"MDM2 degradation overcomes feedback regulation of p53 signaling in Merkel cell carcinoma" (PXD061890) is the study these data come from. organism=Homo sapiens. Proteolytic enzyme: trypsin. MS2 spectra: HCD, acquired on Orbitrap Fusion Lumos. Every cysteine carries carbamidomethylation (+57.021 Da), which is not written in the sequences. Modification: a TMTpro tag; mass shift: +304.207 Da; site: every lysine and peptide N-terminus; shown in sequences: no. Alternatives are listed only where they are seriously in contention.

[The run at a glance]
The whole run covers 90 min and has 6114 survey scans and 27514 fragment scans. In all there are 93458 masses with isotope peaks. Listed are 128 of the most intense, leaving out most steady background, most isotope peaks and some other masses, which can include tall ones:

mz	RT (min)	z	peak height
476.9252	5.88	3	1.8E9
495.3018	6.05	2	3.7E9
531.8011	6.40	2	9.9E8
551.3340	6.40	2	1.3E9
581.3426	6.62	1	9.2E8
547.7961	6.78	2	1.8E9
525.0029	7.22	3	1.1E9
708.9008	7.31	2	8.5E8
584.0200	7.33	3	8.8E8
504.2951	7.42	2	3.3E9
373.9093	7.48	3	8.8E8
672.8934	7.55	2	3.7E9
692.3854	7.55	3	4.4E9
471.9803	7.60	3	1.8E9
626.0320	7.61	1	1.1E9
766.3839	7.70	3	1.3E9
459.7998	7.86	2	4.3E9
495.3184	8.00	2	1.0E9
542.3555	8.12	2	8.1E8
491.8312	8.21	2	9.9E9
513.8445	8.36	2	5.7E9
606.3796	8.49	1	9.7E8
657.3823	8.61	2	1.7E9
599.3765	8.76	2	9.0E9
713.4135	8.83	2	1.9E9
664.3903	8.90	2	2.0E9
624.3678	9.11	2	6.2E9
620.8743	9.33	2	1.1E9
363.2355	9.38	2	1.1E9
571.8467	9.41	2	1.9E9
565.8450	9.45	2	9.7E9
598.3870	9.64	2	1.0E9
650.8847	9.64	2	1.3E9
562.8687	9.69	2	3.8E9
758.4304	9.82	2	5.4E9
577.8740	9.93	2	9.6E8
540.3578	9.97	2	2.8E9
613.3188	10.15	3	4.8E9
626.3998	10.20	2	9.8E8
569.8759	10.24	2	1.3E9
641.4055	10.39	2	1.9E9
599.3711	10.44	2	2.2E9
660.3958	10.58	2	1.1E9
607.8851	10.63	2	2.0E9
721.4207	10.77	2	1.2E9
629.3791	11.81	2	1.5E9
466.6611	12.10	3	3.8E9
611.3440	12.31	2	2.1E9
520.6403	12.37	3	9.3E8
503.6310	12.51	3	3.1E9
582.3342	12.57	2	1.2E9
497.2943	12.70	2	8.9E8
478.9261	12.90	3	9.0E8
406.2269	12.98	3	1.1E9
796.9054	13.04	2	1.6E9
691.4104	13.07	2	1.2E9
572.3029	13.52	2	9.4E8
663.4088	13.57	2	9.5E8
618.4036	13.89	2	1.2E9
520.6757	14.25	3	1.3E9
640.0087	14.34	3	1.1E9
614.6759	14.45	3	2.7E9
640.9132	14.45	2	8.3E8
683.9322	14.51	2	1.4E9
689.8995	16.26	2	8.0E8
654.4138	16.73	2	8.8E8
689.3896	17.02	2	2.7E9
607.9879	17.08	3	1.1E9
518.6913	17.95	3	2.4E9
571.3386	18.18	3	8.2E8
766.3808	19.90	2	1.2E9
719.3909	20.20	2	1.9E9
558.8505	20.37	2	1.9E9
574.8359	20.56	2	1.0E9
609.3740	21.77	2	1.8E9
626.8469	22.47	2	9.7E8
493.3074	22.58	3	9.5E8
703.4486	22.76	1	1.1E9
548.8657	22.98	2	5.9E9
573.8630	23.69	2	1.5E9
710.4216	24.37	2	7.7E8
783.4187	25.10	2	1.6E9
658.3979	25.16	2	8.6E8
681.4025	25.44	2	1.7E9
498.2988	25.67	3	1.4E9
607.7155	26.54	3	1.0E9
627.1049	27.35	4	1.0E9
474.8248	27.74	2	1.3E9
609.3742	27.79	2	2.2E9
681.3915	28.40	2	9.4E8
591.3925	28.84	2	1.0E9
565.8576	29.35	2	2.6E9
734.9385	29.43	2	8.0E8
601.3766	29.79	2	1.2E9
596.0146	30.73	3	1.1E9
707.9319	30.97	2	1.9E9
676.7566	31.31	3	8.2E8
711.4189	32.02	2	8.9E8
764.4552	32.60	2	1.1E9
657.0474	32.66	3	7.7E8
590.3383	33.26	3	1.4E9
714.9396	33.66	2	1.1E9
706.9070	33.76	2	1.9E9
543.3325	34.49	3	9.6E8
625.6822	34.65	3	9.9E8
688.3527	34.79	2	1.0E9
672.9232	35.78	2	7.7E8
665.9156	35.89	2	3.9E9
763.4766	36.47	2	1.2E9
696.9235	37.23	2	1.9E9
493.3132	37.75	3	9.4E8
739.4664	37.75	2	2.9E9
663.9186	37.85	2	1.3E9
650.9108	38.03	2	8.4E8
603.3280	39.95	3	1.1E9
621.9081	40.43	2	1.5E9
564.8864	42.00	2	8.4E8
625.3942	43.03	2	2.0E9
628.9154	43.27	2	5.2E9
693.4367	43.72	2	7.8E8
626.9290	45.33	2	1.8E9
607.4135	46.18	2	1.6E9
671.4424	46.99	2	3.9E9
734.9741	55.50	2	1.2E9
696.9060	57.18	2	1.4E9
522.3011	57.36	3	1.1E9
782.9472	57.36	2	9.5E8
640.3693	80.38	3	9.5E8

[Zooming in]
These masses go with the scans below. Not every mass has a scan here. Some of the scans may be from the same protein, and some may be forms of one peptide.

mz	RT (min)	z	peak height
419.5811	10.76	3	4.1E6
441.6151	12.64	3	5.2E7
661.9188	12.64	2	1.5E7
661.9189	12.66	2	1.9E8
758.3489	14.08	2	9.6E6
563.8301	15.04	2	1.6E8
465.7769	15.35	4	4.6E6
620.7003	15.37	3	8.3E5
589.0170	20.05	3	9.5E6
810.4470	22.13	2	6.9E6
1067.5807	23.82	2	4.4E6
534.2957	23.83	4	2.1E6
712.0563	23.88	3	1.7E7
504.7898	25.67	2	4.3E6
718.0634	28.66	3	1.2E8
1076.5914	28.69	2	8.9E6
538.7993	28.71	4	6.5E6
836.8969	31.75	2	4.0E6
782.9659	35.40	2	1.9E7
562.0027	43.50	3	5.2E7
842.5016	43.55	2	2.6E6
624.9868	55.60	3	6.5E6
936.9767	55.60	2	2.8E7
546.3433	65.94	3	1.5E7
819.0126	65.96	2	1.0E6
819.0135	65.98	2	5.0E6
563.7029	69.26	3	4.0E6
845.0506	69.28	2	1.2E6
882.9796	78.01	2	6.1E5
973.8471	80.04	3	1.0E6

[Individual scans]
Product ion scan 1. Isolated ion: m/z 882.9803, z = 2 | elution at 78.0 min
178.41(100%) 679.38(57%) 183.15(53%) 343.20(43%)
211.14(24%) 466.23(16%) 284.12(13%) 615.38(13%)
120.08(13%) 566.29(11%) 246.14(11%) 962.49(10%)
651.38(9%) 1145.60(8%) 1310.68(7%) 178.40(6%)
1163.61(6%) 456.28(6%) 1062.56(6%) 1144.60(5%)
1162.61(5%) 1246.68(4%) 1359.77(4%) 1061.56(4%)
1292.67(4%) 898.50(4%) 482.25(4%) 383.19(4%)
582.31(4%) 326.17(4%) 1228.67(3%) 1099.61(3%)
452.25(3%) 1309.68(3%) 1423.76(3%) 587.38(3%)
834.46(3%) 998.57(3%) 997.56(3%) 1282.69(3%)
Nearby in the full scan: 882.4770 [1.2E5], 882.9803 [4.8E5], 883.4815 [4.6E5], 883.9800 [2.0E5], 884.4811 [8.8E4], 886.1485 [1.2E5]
Shortlist:
- M[Oxidation]NLPGEVTFLPLN [almost certain, 99%]
Peak annotations:
178.41(100%)[?] 679.38(57%)[b3] 183.15(53%)[internal LP-CO] 343.20(43%)[y3]
211.14(24%)[internal LP] 466.23(16%)[?] 284.12(13%)[internal PGE] 615.38(13%)[b3-CH4SO]
120.08(13%)[F immonium] 566.29(11%)[b2] 246.14(11%)[y2] 962.49(10%)[b6]
651.38(9%)[a3] 1145.60(8%)[?] 1310.68(7%)[?] 178.40(6%)[?]
1163.61(6%)[b8 M+1] 456.28(6%)[y4] 1062.56(6%)[?] 1144.60(5%)[b8-H2O]
1162.61(5%)[b8] 1246.68(4%)[?] 1359.77(4%)[?] 1061.56(4%)[b7]
1292.67(4%)[?] 898.50(4%)[b6-CH4SO] 482.25(4%)[?] 383.19(4%)[internal PGEV]
582.31(4%)[?] 326.17(4%)[y3-NH3] 1228.67(3%)[?] 1099.61(3%)[?]
452.25(3%)[b1] 1309.68(3%)[b9] 1423.76(3%)[?] 587.38(3%)[?]
834.46(3%)[?] 998.57(3%)[b7-CH4SO M+1] 997.56(3%)[b7-CH4SO] 1282.69(3%)[?]

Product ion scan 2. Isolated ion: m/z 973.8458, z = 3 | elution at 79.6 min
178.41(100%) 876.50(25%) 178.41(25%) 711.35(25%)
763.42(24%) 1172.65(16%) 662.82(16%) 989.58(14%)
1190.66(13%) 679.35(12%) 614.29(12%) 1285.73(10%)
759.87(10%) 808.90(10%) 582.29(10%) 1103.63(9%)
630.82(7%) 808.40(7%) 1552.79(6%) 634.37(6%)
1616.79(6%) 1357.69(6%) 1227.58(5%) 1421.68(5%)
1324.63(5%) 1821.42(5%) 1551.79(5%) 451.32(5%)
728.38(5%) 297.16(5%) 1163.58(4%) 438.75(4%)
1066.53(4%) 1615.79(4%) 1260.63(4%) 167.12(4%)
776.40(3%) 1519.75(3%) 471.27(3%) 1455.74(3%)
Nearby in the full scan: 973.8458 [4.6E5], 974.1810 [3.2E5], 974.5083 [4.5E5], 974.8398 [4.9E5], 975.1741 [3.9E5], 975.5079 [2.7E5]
Shortlist:
- SLEEILNSIPPPPPPAM[Oxidation]TNEAGAPR via the M+1 peak [highly likely, 95%]
Peak annotations:
178.41(100%)[?] 876.50(25%)[b5] 178.41(25%)[?] 711.35(25%)[y14++]
763.42(24%)[b4] 1172.65(16%)[b8-H2O] 662.82(16%)[y13++] 989.58(14%)[b6]
1190.66(13%)[b8] 679.35(12%)[y14-CH4SO++] 614.29(12%)[y12++] 1285.73(10%)[b9-H2O]
759.87(10%)[y15++] 808.90(10%)[y16++ M+1] 582.29(10%)[y6-H2O] 1103.63(9%)[b7]
630.82(7%)[y13-CH4SO++] 808.40(7%)[y16++] 1552.79(6%)[y16-CH4SO M+1] 634.37(6%)[b3]
1616.79(6%)[y16 M+1] 1357.69(6%)[y14-CH4SO] 1227.58(5%)[y12] 1421.68(5%)[y14]
1324.63(5%)[y13] 1821.42(5%)[?] 1551.79(5%)[y16-CH4SO] 451.32(5%)[?]
728.38(5%)[?] 297.16(5%)[internal AGAP] 1163.58(4%)[y12-CH4SO] 438.75(4%)[?]
1066.53(4%)[y11-CH4SO] 1615.79(4%)[y16] 1260.63(4%)[y13-CH4SO] 167.12(4%)[?]
776.40(3%)[y16-CH4SO++] 1519.75(3%)[?] 471.27(3%)[y5] 1455.74(3%)[?]

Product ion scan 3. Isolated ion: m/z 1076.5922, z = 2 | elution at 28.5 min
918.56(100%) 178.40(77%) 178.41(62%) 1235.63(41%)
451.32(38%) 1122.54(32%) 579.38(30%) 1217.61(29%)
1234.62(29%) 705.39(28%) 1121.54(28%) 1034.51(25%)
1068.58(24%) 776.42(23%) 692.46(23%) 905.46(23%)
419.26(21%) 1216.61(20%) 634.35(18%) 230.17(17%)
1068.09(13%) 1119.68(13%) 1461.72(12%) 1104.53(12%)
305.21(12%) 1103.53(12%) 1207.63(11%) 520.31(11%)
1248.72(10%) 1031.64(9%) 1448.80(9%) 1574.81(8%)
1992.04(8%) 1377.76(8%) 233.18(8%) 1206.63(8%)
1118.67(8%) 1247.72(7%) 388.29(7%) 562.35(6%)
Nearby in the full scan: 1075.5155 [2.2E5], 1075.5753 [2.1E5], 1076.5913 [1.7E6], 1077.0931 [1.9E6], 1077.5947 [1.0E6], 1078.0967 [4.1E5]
Shortlist:
- NTNAAEESLPEIQK [almost certain, 99%]
Peak annotations:
918.56(100%)[y5] 178.40(77%)[?] 178.41(62%)[?] 1235.63(41%)[b9 M+1]
451.32(38%)[y1] 1122.54(32%)[b8 M+1] 579.38(30%)[y2] 1217.61(29%)[b9-H2O M+1]
1234.62(29%)[b9] 705.39(28%)[b4] 1121.54(28%)[b8] 1034.51(25%)[b7]
1068.58(24%)[parent-NH3++ M+1] 776.42(23%)[b5] 692.46(23%)[y3] 905.46(23%)[b6]
419.26(21%)[b1] 1216.61(20%)[b9-H2O] 634.35(18%)[b3] 230.17(17%)[?]
1068.09(13%)[parent-NH3++] 1119.68(13%)[?] 1461.72(12%)[?] 1104.53(12%)[b8-H2O M+1]
305.21(12%)[tag ion] 1103.53(12%)[b8-H2O] 1207.63(11%)[a9 M+1] 520.31(11%)[b2]
1248.72(10%)[y8 M+1] 1031.64(9%)[y6] 1448.80(9%)[?] 1574.81(8%)[?]
1992.04(8%)[?] 1377.76(8%)[?] 233.18(8%)[?] 1206.63(8%)[a9]
1118.67(8%)[y7] 1247.72(7%)[y8] 388.29(7%)[?] 562.35(6%)[y2-NH3]

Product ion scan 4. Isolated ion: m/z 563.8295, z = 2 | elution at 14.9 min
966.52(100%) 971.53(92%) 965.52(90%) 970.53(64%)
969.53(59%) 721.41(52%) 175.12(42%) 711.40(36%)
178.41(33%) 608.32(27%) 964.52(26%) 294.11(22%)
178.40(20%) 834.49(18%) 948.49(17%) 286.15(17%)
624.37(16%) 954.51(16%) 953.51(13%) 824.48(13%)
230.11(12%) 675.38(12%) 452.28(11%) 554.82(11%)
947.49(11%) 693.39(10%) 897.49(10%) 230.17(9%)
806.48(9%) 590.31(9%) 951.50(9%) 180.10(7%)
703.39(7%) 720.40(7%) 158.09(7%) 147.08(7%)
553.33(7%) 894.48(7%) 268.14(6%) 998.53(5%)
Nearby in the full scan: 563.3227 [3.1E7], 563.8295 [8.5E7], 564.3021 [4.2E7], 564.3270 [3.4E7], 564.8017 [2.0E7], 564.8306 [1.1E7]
Shortlist:
- FTASIQR [almost certain, 99%]
Peak annotations:
966.52(100%)[?] 971.53(92%)[?] 965.52(90%)[?] 970.53(64%)[?]
969.53(59%)[?] 721.41(52%)[?] 175.12(42%)[y1] 711.40(36%)[b4]
178.41(33%)[?] 608.32(27%)[?] 964.52(26%)[?] 294.11(22%)[?]
178.40(20%)[?] 834.49(18%)[?] 948.49(17%)[?] 286.15(17%)[y2-NH3]
624.37(16%)[b3] 954.51(16%)[?] 953.51(13%)[?] 824.48(13%)[b5]
230.11(12%)[?] 675.38(12%)[y6] 452.28(11%)[b1] 554.82(11%)[parent-H2O++]
947.49(11%)[?] 693.39(10%)[b4-H2O] 897.49(10%)[?] 230.17(9%)[?]
806.48(9%)[b5-H2O] 590.31(9%)[?] 951.50(9%)[?] 180.10(7%)[?]
703.39(7%)[?] 720.40(7%)[?] 158.09(7%)[y1-NH3] 147.08(7%)[?]
553.33(7%)[b2] 894.48(7%)[?] 268.14(6%)[?] 998.53(5%)[?]

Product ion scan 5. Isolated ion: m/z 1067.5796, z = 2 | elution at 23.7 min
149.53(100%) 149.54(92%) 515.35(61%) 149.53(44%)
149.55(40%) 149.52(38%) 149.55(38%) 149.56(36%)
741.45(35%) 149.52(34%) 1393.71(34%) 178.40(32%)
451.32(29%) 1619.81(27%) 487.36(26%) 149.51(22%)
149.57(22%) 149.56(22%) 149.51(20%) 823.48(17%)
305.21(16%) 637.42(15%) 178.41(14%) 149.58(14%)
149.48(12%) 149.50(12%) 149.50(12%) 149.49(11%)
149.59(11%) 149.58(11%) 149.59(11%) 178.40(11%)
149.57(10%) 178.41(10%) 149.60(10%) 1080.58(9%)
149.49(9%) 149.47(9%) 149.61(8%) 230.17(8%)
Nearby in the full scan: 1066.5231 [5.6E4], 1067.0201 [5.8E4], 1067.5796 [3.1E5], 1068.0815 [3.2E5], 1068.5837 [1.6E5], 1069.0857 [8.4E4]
Shortlist:
- PLPEPSEQEGESVK [highly likely, 90%]
Peak annotations:
149.53(100%)[?] 149.54(92%)[?] 515.35(61%)[b2] 149.53(44%)[?]
149.55(40%)[?] 149.52(38%)[?] 149.55(38%)[?] 149.56(36%)[?]
741.45(35%)[b4] 149.52(34%)[?] 1393.71(34%)[y10] 178.40(32%)[?]
451.32(29%)[y1] 1619.81(27%)[y12] 487.36(26%)[a2] 149.51(22%)[?]
149.57(22%)[?] 149.56(22%)[?] 149.51(20%)[?] 823.48(17%)[y5]
305.21(16%)[tag ion] 637.42(15%)[y3] 178.41(14%)[?] 149.58(14%)[?]
149.48(12%)[?] 149.50(12%)[?] 149.50(12%)[?] 149.49(11%)[?]
149.59(11%)[?] 149.58(11%)[?] 149.59(11%)[?] 178.40(11%)[?]
149.57(10%)[?] 178.41(10%)[?] 149.60(10%)[?] 1080.58(9%)[y7]
149.49(9%)[?] 149.47(9%)[?] 149.61(8%)[?] 230.17(8%)[?]

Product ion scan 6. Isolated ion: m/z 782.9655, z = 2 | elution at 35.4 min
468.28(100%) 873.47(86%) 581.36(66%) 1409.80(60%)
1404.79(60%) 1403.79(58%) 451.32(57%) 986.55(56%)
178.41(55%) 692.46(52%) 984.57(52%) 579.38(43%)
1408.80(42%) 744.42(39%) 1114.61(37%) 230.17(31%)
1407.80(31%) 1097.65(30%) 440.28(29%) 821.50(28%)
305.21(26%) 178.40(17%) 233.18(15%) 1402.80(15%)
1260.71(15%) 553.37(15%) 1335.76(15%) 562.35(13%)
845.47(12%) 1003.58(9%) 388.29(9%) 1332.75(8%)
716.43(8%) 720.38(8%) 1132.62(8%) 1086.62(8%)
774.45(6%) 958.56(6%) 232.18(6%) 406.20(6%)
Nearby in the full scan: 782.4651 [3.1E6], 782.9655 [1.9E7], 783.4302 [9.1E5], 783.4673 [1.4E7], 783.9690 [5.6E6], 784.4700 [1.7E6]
Shortlist:
- YIYELQK [almost certain, 99%]
Peak annotations:
468.28(100%)[b1] 873.47(86%)[b4] 581.36(66%)[b2] 1409.80(60%)[?]
1404.79(60%)[?] 1403.79(58%)[?] 451.32(57%)[y1] 986.55(56%)[b5]
178.41(55%)[?] 692.46(52%)[y3] 984.57(52%)[y5] 579.38(43%)[y2]
1408.80(42%)[?] 744.42(39%)[b3] 1114.61(37%)[b6] 230.17(31%)[?]
1407.80(31%)[?] 1097.65(30%)[y6] 440.28(29%)[a1] 821.50(28%)[y4]
305.21(26%)[tag ion] 178.40(17%)[?] 233.18(15%)[?] 1402.80(15%)[?]
1260.71(15%)[?] 553.37(15%)[a2] 1335.76(15%)[?] 562.35(13%)[y2-NH3]
845.47(12%)[a4] 1003.58(9%)[?] 388.29(9%)[?] 1332.75(8%)[?]
716.43(8%)[a3] 720.38(8%)[?] 1132.62(8%)[?] 1086.62(8%)[a6]
774.45(6%)[parent-NH3++] 958.56(6%)[a5] 232.18(6%)[?] 406.20(6%)[internal IYE]

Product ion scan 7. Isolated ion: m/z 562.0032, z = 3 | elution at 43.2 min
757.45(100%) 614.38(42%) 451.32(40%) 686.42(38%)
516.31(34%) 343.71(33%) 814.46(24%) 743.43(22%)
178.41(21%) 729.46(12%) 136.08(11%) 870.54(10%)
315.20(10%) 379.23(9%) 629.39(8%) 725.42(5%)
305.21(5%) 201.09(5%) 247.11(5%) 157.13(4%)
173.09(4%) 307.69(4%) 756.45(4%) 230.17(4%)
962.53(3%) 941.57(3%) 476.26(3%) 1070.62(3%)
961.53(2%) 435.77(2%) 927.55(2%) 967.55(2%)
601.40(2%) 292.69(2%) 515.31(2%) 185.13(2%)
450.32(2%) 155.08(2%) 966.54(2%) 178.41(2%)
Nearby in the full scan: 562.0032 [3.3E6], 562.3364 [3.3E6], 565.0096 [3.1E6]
Shortlist:
- PNLGAIAEYK [almost certain, 99%]
Peak annotations:
757.45(100%)[b5] 614.38(42%)[y2] 451.32(40%)[y1] 686.42(38%)[b4]
516.31(34%)[b2] 343.71(33%)[?] 814.46(24%)[y4] 743.43(22%)[y3]
178.41(21%)[?] 729.46(12%)[a5] 136.08(11%)[Y immonium] 870.54(10%)[b6]
315.20(10%)[?] 379.23(9%)[?] 629.39(8%)[b3] 725.42(5%)[y3-H2O]
305.21(5%)[tag ion] 201.09(5%)[internal AE] 247.11(5%)[?] 157.13(4%)[internal AI-CO]
173.09(4%)[internal AE-CO] 307.69(4%)[y2++] 756.45(4%)[?] 230.17(4%)[?]
962.53(3%)[?] 941.57(3%)[b7] 476.26(3%)[?] 1070.62(3%)[b8]
961.53(2%)[?] 435.77(2%)[?] 927.55(2%)[y5] 967.55(2%)[?]
601.40(2%)[a3] 292.69(2%)[?] 515.31(2%)[?] 185.13(2%)[internal AI]
450.32(2%)[?] 155.08(2%)[?] 966.54(2%)[?] 178.41(2%)[?]

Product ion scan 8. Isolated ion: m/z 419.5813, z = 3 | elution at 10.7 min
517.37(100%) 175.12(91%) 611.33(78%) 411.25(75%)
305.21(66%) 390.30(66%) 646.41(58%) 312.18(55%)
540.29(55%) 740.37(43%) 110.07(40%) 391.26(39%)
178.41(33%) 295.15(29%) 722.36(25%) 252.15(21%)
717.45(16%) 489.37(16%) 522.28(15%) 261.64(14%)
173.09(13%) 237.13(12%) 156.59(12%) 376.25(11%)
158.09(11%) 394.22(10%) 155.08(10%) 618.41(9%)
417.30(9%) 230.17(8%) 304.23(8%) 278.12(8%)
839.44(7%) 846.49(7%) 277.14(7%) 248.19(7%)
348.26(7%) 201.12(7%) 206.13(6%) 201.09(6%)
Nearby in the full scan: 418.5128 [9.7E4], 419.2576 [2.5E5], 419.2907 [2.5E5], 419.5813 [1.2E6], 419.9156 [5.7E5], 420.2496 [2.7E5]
Shortlist:
- LVEAEVHR [almost certain, 99%]
Peak annotations:
517.37(100%)[b2] 175.12(91%)[y1] 611.33(78%)[y5] 411.25(75%)[y3]
305.21(66%)[tag ion] 390.30(66%)[a1] 646.41(58%)[b3] 312.18(55%)[y2]
540.29(55%)[y4] 740.37(43%)[y6] 110.07(40%)[H immonium] 391.26(39%)[?]
178.41(33%)[?] 295.15(29%)[y2-NH3] 722.36(25%)[y6-H2O] 252.15(21%)[?]
717.45(16%)[b4] 489.37(16%)[a2] 522.28(15%)[y4-H2O] 261.64(14%)[y4-H2O++]
173.09(13%)[internal EA-CO] 237.13(12%)[internal VH] 156.59(12%)[y2++] 376.25(11%)[?]
158.09(11%)[y1-NH3] 394.22(10%)[y3-NH3] 155.08(10%)[?] 618.41(9%)[a3]
417.30(9%)[?] 230.17(8%)[?] 304.23(8%)[?] 278.12(8%)[?]
839.44(7%)[y7] 846.49(7%)[b5] 277.14(7%)[?] 248.19(7%)[?]
348.26(7%)[?] 201.12(7%)[?] 206.13(6%)[y3++] 201.09(6%)[internal EA]

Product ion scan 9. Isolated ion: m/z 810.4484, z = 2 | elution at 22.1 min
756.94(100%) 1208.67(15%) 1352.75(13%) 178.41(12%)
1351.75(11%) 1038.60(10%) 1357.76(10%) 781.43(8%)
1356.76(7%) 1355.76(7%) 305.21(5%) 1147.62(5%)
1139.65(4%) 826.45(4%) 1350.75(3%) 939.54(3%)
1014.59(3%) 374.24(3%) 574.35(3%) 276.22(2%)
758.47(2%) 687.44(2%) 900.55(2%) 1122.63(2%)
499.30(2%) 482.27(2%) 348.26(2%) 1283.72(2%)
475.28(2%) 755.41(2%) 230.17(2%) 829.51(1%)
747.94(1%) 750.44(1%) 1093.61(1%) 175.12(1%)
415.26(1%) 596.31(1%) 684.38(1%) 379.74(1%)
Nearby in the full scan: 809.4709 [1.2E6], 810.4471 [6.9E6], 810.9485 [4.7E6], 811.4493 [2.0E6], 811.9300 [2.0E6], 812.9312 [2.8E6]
Shortlist:
- APYRSGAGGPLGGR [about even, 60%]
Peak annotations:
756.94(100%)[?] 1208.67(15%)[?] 1352.75(13%)[?] 178.41(12%)[?]
1351.75(11%)[?] 1038.60(10%)[?] 1357.76(10%)[?] 781.43(8%)[?]
1356.76(7%)[?] 1355.76(7%)[?] 305.21(5%)[tag ion] 1147.62(5%)[?]
1139.65(4%)[?] 826.45(4%)[?] 1350.75(3%)[?] 939.54(3%)[?]
1014.59(3%)[?] 374.24(3%)[?] 574.35(3%)[?] 276.22(2%)[?]
758.47(2%)[?] 687.44(2%)[?] 900.55(2%)[?] 1122.63(2%)[?]
499.30(2%)[y5] 482.27(2%)[y5-NH3] 348.26(2%)[a1] 1283.72(2%)[?]
475.28(2%)[?] 755.41(2%)[?] 230.17(2%)[?] 829.51(1%)[?]
747.94(1%)[?] 750.44(1%)[?] 1093.61(1%)[?] 175.12(1%)[y1]
415.26(1%)[?] 596.31(1%)[y7-NH3] 684.38(1%)[y8] 379.74(1%)[?]

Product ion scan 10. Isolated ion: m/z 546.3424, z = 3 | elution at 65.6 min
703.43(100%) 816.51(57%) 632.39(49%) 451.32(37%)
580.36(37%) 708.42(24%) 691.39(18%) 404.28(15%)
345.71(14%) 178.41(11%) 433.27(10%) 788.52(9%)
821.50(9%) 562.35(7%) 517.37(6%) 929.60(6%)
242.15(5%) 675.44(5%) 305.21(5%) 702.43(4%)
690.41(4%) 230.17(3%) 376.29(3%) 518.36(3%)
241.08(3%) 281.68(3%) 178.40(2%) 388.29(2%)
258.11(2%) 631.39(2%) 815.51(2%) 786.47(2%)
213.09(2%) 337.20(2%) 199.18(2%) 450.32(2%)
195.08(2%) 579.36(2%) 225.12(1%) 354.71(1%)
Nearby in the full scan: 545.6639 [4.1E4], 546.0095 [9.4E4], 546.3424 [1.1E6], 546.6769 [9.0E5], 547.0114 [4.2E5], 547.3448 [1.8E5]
Shortlist:
- VLDAIIQEK [almost certain, 99%]
Peak annotations:
703.43(100%)[b4] 816.51(57%)[b5] 632.39(49%)[b3] 451.32(37%)[y1]
580.36(37%)[y2] 708.42(24%)[y3] 691.39(18%)[y3-NH3] 404.28(15%)[b1]
345.71(14%)[y3-H2O++] 178.41(11%)[?] 433.27(10%)[?] 788.52(9%)[a5]
821.50(9%)[y4] 562.35(7%)[y2-H2O] 517.37(6%)[b2] 929.60(6%)[b6]
242.15(5%)[internal IQ] 675.44(5%)[a4] 305.21(5%)[tag ion] 702.43(4%)[?]
690.41(4%)[y3-H2O] 230.17(3%)[?] 376.29(3%)[a1] 518.36(3%)[?]
241.08(3%)[?] 281.68(3%)[y2-H2O++] 178.40(2%)[?] 388.29(2%)[?]
258.11(2%)[internal QE] 631.39(2%)[?] 815.51(2%)[?] 786.47(2%)[?]
213.09(2%)[?] 337.20(2%)[?] 199.18(2%)[?] 450.32(2%)[?]
195.08(2%)[?] 579.36(2%)[?] 225.12(1%)[?] 354.71(1%)[y3++]

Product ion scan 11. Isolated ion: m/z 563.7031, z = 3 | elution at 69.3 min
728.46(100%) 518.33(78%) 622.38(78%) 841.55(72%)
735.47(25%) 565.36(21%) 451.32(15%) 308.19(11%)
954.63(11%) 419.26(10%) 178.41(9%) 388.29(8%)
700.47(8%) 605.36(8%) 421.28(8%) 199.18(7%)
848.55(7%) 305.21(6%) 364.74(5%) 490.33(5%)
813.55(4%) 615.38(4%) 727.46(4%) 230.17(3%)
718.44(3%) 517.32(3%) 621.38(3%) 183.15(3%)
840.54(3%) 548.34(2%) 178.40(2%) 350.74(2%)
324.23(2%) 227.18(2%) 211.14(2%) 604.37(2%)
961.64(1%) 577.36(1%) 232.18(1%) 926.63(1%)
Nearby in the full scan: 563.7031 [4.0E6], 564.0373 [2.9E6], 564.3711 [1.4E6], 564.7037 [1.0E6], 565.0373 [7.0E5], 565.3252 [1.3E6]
Shortlist:
- NVPIILVANK [almost certain, 99%]
Peak annotations:
728.46(100%)[b4] 518.33(78%)[b2] 622.38(78%)[?] 841.55(72%)[b5]
735.47(25%)[y4] 565.36(21%)[y2] 451.32(15%)[y1] 308.19(11%)[?]
954.63(11%)[b6] 419.26(10%)[b1] 178.41(9%)[?] 388.29(8%)[?]
700.47(8%)[a4] 605.36(8%)[?] 421.28(8%)[?] 199.18(7%)[internal II-CO]
848.55(7%)[y5] 305.21(6%)[tag ion] 364.74(5%)[?] 490.33(5%)[a2]
813.55(4%)[a5] 615.38(4%)[b3] 727.46(4%)[?] 230.17(3%)[?]
718.44(3%)[y4-NH3] 517.32(3%)[?] 621.38(3%)[?] 183.15(3%)[internal PI-CO]
840.54(3%)[?] 548.34(2%)[y2-NH3] 178.40(2%)[?] 350.74(2%)[?]
324.23(2%)[internal PII] 227.18(2%)[internal II] 211.14(2%)[internal PI] 604.37(2%)[?]
961.64(1%)[y6] 577.36(1%)[?] 232.18(1%)[?] 926.63(1%)[a6]

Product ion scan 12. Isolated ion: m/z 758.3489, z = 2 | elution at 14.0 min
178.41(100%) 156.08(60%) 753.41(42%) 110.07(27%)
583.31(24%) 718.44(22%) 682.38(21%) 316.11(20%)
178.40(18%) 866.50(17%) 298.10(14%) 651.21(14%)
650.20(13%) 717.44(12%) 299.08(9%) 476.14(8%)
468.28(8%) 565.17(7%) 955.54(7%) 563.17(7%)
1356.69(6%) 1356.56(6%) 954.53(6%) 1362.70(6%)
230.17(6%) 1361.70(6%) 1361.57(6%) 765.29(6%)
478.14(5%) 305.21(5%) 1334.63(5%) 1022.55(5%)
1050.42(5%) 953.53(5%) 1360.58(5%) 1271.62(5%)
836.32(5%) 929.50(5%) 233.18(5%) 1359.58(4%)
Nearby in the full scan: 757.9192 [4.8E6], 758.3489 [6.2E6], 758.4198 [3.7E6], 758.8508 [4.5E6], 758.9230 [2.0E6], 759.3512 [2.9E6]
Shortlist:
- YDVAISSCCH [almost certain, 99%]
Peak annotations:
178.41(100%)[?] 156.08(60%)[y1] 753.41(42%)[b4] 110.07(27%)[H immonium]
583.31(24%)[b2] 718.44(22%)[?] 682.38(21%)[b3] 316.11(20%)[y2]
178.40(18%)[?] 866.50(17%)[b5] 298.10(14%)[y2-H2O] 651.21(14%)[?]
650.20(13%)[y5] 717.44(12%)[?] 299.08(9%)[?] 476.14(8%)[y3]
468.28(8%)[b1] 565.17(7%)[?] 955.54(7%)[?] 563.17(7%)[y4]
1356.69(6%)[?] 1356.56(6%)[?] 954.53(6%)[?] 1362.70(6%)[?]
230.17(6%)[?] 1361.70(6%)[?] 1361.57(6%)[?] 765.29(6%)[?]
478.14(5%)[?] 305.21(5%)[tag ion] 1334.63(5%)[?] 1022.55(5%)[b7-H2O]
1050.42(5%)[?] 953.53(5%)[b6] 1360.58(5%)[?] 1271.62(5%)[?]
836.32(5%)[?] 929.50(5%)[?] 233.18(5%)[?] 1359.58(4%)[?]

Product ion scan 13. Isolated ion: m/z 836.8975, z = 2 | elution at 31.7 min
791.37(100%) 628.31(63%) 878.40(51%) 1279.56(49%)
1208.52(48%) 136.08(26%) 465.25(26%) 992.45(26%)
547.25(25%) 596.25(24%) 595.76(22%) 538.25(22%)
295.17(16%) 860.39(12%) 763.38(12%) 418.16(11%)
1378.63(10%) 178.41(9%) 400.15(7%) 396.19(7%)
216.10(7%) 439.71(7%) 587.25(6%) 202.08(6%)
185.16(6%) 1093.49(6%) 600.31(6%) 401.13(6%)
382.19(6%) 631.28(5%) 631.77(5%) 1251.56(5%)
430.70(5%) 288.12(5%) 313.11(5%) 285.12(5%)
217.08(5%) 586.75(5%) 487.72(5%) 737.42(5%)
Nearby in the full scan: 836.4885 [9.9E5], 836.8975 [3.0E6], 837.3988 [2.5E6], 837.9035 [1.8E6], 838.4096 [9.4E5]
Shortlist:
- CYYSNTDAVIY [almost certain, 99%]
Peak annotations:
791.37(100%)[b3] 628.31(63%)[b2] 878.40(51%)[b4] 1279.56(49%)[b8]
1208.52(48%)[b7] 136.08(26%)[Y immonium] 465.25(26%)[b1] 992.45(26%)[b5]
547.25(25%)[?] 596.25(24%)[?] 595.76(22%)[?] 538.25(22%)[?]
295.17(16%)[y2] 860.39(12%)[b4-H2O] 763.38(12%)[a3] 418.16(11%)[internal SNTD]
1378.63(10%)[b9] 178.41(9%)[?] 400.15(7%)[?] 396.19(7%)[?]
216.10(7%)[internal NT] 439.71(7%)[?] 587.25(6%)[?] 202.08(6%)[internal SN]
185.16(6%)[?] 1093.49(6%)[b6] 600.31(6%)[a2] 401.13(6%)[?]
382.19(6%)[?] 631.28(5%)[?] 631.77(5%)[?] 1251.56(5%)[a8]
430.70(5%)[?] 288.12(5%)[internal TDA] 313.11(5%)[?] 285.12(5%)[?]
217.08(5%)[internal TD] 586.75(5%)[?] 487.72(5%)[?] 737.42(5%)[?]

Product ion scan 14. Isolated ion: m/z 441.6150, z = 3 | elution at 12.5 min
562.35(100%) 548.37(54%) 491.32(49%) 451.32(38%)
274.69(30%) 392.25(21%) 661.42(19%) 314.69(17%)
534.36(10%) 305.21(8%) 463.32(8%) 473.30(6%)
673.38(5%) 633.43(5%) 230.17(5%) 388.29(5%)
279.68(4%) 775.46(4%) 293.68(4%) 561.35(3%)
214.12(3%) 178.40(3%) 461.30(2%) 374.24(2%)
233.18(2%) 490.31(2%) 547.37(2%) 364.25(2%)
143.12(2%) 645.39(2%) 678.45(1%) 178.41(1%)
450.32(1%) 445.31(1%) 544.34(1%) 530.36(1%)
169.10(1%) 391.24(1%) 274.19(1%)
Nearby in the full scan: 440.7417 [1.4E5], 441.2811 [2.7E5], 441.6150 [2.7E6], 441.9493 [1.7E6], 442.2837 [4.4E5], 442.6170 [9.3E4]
Shortlist:
- SVAVNPK [almost certain, 98%]
Peak annotations:
562.35(100%)[b3] 548.37(54%)[y2] 491.32(49%)[b2] 451.32(38%)[y1]
274.69(30%)[y2++] 392.25(21%)[b1] 661.42(19%)[b4] 314.69(17%)[?]
534.36(10%)[a3] 305.21(8%)[tag ion] 463.32(8%)[a2] 473.30(6%)[b2-H2O]
673.38(5%)[?] 633.43(5%)[a4] 230.17(5%)[?] 388.29(5%)[?]
279.68(4%)[?] 775.46(4%)[b5] 293.68(4%)[?] 561.35(3%)[?]
214.12(3%)[internal VN] 178.40(3%)[?] 461.30(2%)[?] 374.24(2%)[?]
233.18(2%)[?] 490.31(2%)[?] 547.37(2%)[?] 364.25(2%)[a1]
143.12(2%)[?] 645.39(2%)[y3-NH3] 678.45(1%)[?] 178.41(1%)[?]
450.32(1%)[?] 445.31(1%)[?] 544.34(1%)[b3-H2O] 530.36(1%)[y2-H2O]
169.10(1%)[?] 391.24(1%)[?] 274.19(1%)[?]

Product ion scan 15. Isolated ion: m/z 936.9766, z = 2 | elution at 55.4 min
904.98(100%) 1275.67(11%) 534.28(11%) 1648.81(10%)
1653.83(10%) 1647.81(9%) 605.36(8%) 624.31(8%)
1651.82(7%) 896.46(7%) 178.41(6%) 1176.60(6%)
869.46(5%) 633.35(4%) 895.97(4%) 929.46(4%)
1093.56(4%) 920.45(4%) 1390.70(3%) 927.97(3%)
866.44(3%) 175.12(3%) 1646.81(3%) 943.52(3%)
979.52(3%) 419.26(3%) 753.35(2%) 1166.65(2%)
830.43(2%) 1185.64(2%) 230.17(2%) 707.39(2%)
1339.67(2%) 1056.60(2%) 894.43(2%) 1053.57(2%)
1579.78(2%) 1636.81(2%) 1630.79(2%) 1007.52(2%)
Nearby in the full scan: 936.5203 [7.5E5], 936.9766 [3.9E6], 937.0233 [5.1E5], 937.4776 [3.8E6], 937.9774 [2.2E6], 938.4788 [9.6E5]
Shortlist:
- NDVM[Oxidation]NLLESAGFSR [almost certain, 99%]
Peak annotations:
904.98(100%)[parent-CH4SO++] 1275.67(11%)[y12-CH4SO] 534.28(11%)[b2] 1648.81(10%)[?]
1653.83(10%)[?] 1647.81(9%)[?] 605.36(8%)[a3] 624.31(8%)[y6]
1651.82(7%)[?] 896.46(7%)[?] 178.41(6%)[?] 1176.60(6%)[y11-CH4SO]
869.46(5%)[?] 633.35(4%)[b3] 895.97(4%)[?] 929.46(4%)[?]
1093.56(4%)[y10] 920.45(4%)[?] 1390.70(3%)[b10-NH3] 927.97(3%)[parent-H2O++]
866.44(3%)[y8] 175.12(3%)[y1] 1646.81(3%)[?] 943.52(3%)[b6-CH4SO]
979.52(3%)[y9] 419.26(3%)[b1] 753.35(2%)[y7] 1166.65(2%)[?]
830.43(2%)[b5-CH4SO] 1185.64(2%)[b8-CH4SO] 230.17(2%)[?] 707.39(2%)[?]
1339.67(2%)[y12] 1056.60(2%)[b7-CH4SO] 894.43(2%)[b5] 1053.57(2%)[?]
1579.78(2%)[?] 1636.81(2%)[?] 1630.79(2%)[?] 1007.52(2%)[b6]

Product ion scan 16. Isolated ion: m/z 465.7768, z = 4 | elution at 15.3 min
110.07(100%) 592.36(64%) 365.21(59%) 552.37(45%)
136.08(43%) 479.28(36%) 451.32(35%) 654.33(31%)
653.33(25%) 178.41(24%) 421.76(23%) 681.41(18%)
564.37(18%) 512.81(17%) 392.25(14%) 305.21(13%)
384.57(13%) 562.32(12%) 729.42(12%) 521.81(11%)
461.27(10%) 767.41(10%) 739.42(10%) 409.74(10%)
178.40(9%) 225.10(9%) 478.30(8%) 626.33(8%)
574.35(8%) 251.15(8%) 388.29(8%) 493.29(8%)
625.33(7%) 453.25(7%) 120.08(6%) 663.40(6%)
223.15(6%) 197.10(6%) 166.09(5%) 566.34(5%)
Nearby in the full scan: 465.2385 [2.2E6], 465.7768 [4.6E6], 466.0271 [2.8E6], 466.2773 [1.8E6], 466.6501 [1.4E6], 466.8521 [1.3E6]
Shortlist:
- SSLHLLSHETK [almost certain, 99%]
Peak annotations:
110.07(100%)[H immonium] 592.36(64%)[b3] 365.21(59%)[b4++] 552.37(45%)[y2]
136.08(43%)[?] 479.28(36%)[b2] 451.32(35%)[y1] 654.33(31%)[?]
653.33(25%)[?] 178.41(24%)[?] 421.76(23%)[b5++] 681.41(18%)[y3]
564.37(18%)[a3] 512.81(17%)[b7-H2O++] 392.25(14%)[b1] 305.21(13%)[tag ion]
384.57(13%)[?] 562.32(12%)[?] 729.42(12%)[b4] 521.81(11%)[b7++]
461.27(10%)[?] 767.41(10%)[?] 739.42(10%)[?] 409.74(10%)[y4++]
178.40(9%)[?] 225.10(9%)[internal SH] 478.30(8%)[b6++] 626.33(8%)[?]
574.35(8%)[b3-H2O] 251.15(8%)[internal LH] 388.29(8%)[?] 493.29(8%)[?]
625.33(7%)[?] 453.25(7%)[y5++] 120.08(6%)[?] 663.40(6%)[y3-H2O]
223.15(6%)[internal LH-CO] 197.10(6%)[internal SH-CO] 166.09(5%)[?] 566.34(5%)[y7++]

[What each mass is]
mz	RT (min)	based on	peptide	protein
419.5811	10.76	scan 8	LVEAEVHR	PRKAG1
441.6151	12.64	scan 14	SVAVNPK	SMC4
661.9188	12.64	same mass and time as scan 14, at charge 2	SVAVNPK	SMC4
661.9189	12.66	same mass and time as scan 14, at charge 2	SVAVNPK	SMC4
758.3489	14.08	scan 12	YDVAISSCCH	SMC4
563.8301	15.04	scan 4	FTASIQR	SMC4
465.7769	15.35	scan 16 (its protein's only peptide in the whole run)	SSLHLLSHETK	CEP43 (rests on one peptide)
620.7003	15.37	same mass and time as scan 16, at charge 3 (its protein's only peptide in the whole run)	SSLHLLSHETK	CEP43 (rests on one peptide)
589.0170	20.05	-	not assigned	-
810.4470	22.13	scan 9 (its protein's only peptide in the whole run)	APYRSGAGGPLGGR (uncertain)	PTOV1, if the peptide is right (rests on one peptide)
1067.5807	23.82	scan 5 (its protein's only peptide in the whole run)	PLPEPSEQEGESVK	FLYWCH1 (or a close relative) (rests on one peptide)
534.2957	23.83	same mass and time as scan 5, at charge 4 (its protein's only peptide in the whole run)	PLPEPSEQEGESVK	FLYWCH1 (or a close relative) (rests on one peptide)
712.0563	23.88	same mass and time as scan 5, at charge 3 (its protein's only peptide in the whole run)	PLPEPSEQEGESVK	FLYWCH1 (or a close relative) (rests on one peptide)
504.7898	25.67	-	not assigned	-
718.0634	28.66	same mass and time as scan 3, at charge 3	NTNAAEESLPEIQK	SMC4
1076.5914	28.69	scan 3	NTNAAEESLPEIQK	SMC4
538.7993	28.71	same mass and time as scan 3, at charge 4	NTNAAEESLPEIQK	SMC4
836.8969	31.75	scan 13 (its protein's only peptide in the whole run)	CYYSNTDAVIY	ARL1 (rests on one peptide)
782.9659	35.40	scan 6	YIYELQK	SMC4
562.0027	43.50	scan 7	PNLGAIAEYK	SMC4
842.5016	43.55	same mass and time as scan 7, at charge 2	PNLGAIAEYK	SMC4
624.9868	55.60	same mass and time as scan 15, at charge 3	NDVM[Oxidation]NLLESAGFSR	SMC3
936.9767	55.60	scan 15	NDVM[Oxidation]NLLESAGFSR	SMC3
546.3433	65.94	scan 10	VLDAIIQEK	SMC4
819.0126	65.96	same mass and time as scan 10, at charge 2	VLDAIIQEK	SMC4
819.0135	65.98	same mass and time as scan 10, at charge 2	VLDAIIQEK	SMC4
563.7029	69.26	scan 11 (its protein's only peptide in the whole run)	NVPIILVANK	RHOB (rests on one peptide)
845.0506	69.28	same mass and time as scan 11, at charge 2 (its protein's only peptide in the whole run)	NVPIILVANK	RHOB (rests on one peptide)
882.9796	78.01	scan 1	M[Oxidation]NLPGEVTFLPLN	SMC3
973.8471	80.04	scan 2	SLEEILNSIPPPPPPAM[Oxidation]TNEAGAPR via the M+1 peak	SMC4

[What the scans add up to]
- Scans 1 and 15: 2 peptides of Structural maintenance of chromosomes protein 3 (SMC3, Q9UQE7). These scans cover residues 119-132 and 579-591 of its 1217 residues.
- Scans 2, 3, 4, 6, 7, 10, 12 and 14: 8 peptides of Structural maintenance of chromosomes protein 4 (SMC4, Q9NTJ3). These scans cover residues 57-81, 326-332, 599-607, 629-638, 821-827, 975-988, 1088-1097 and 1274-1280 of its 1288 residues.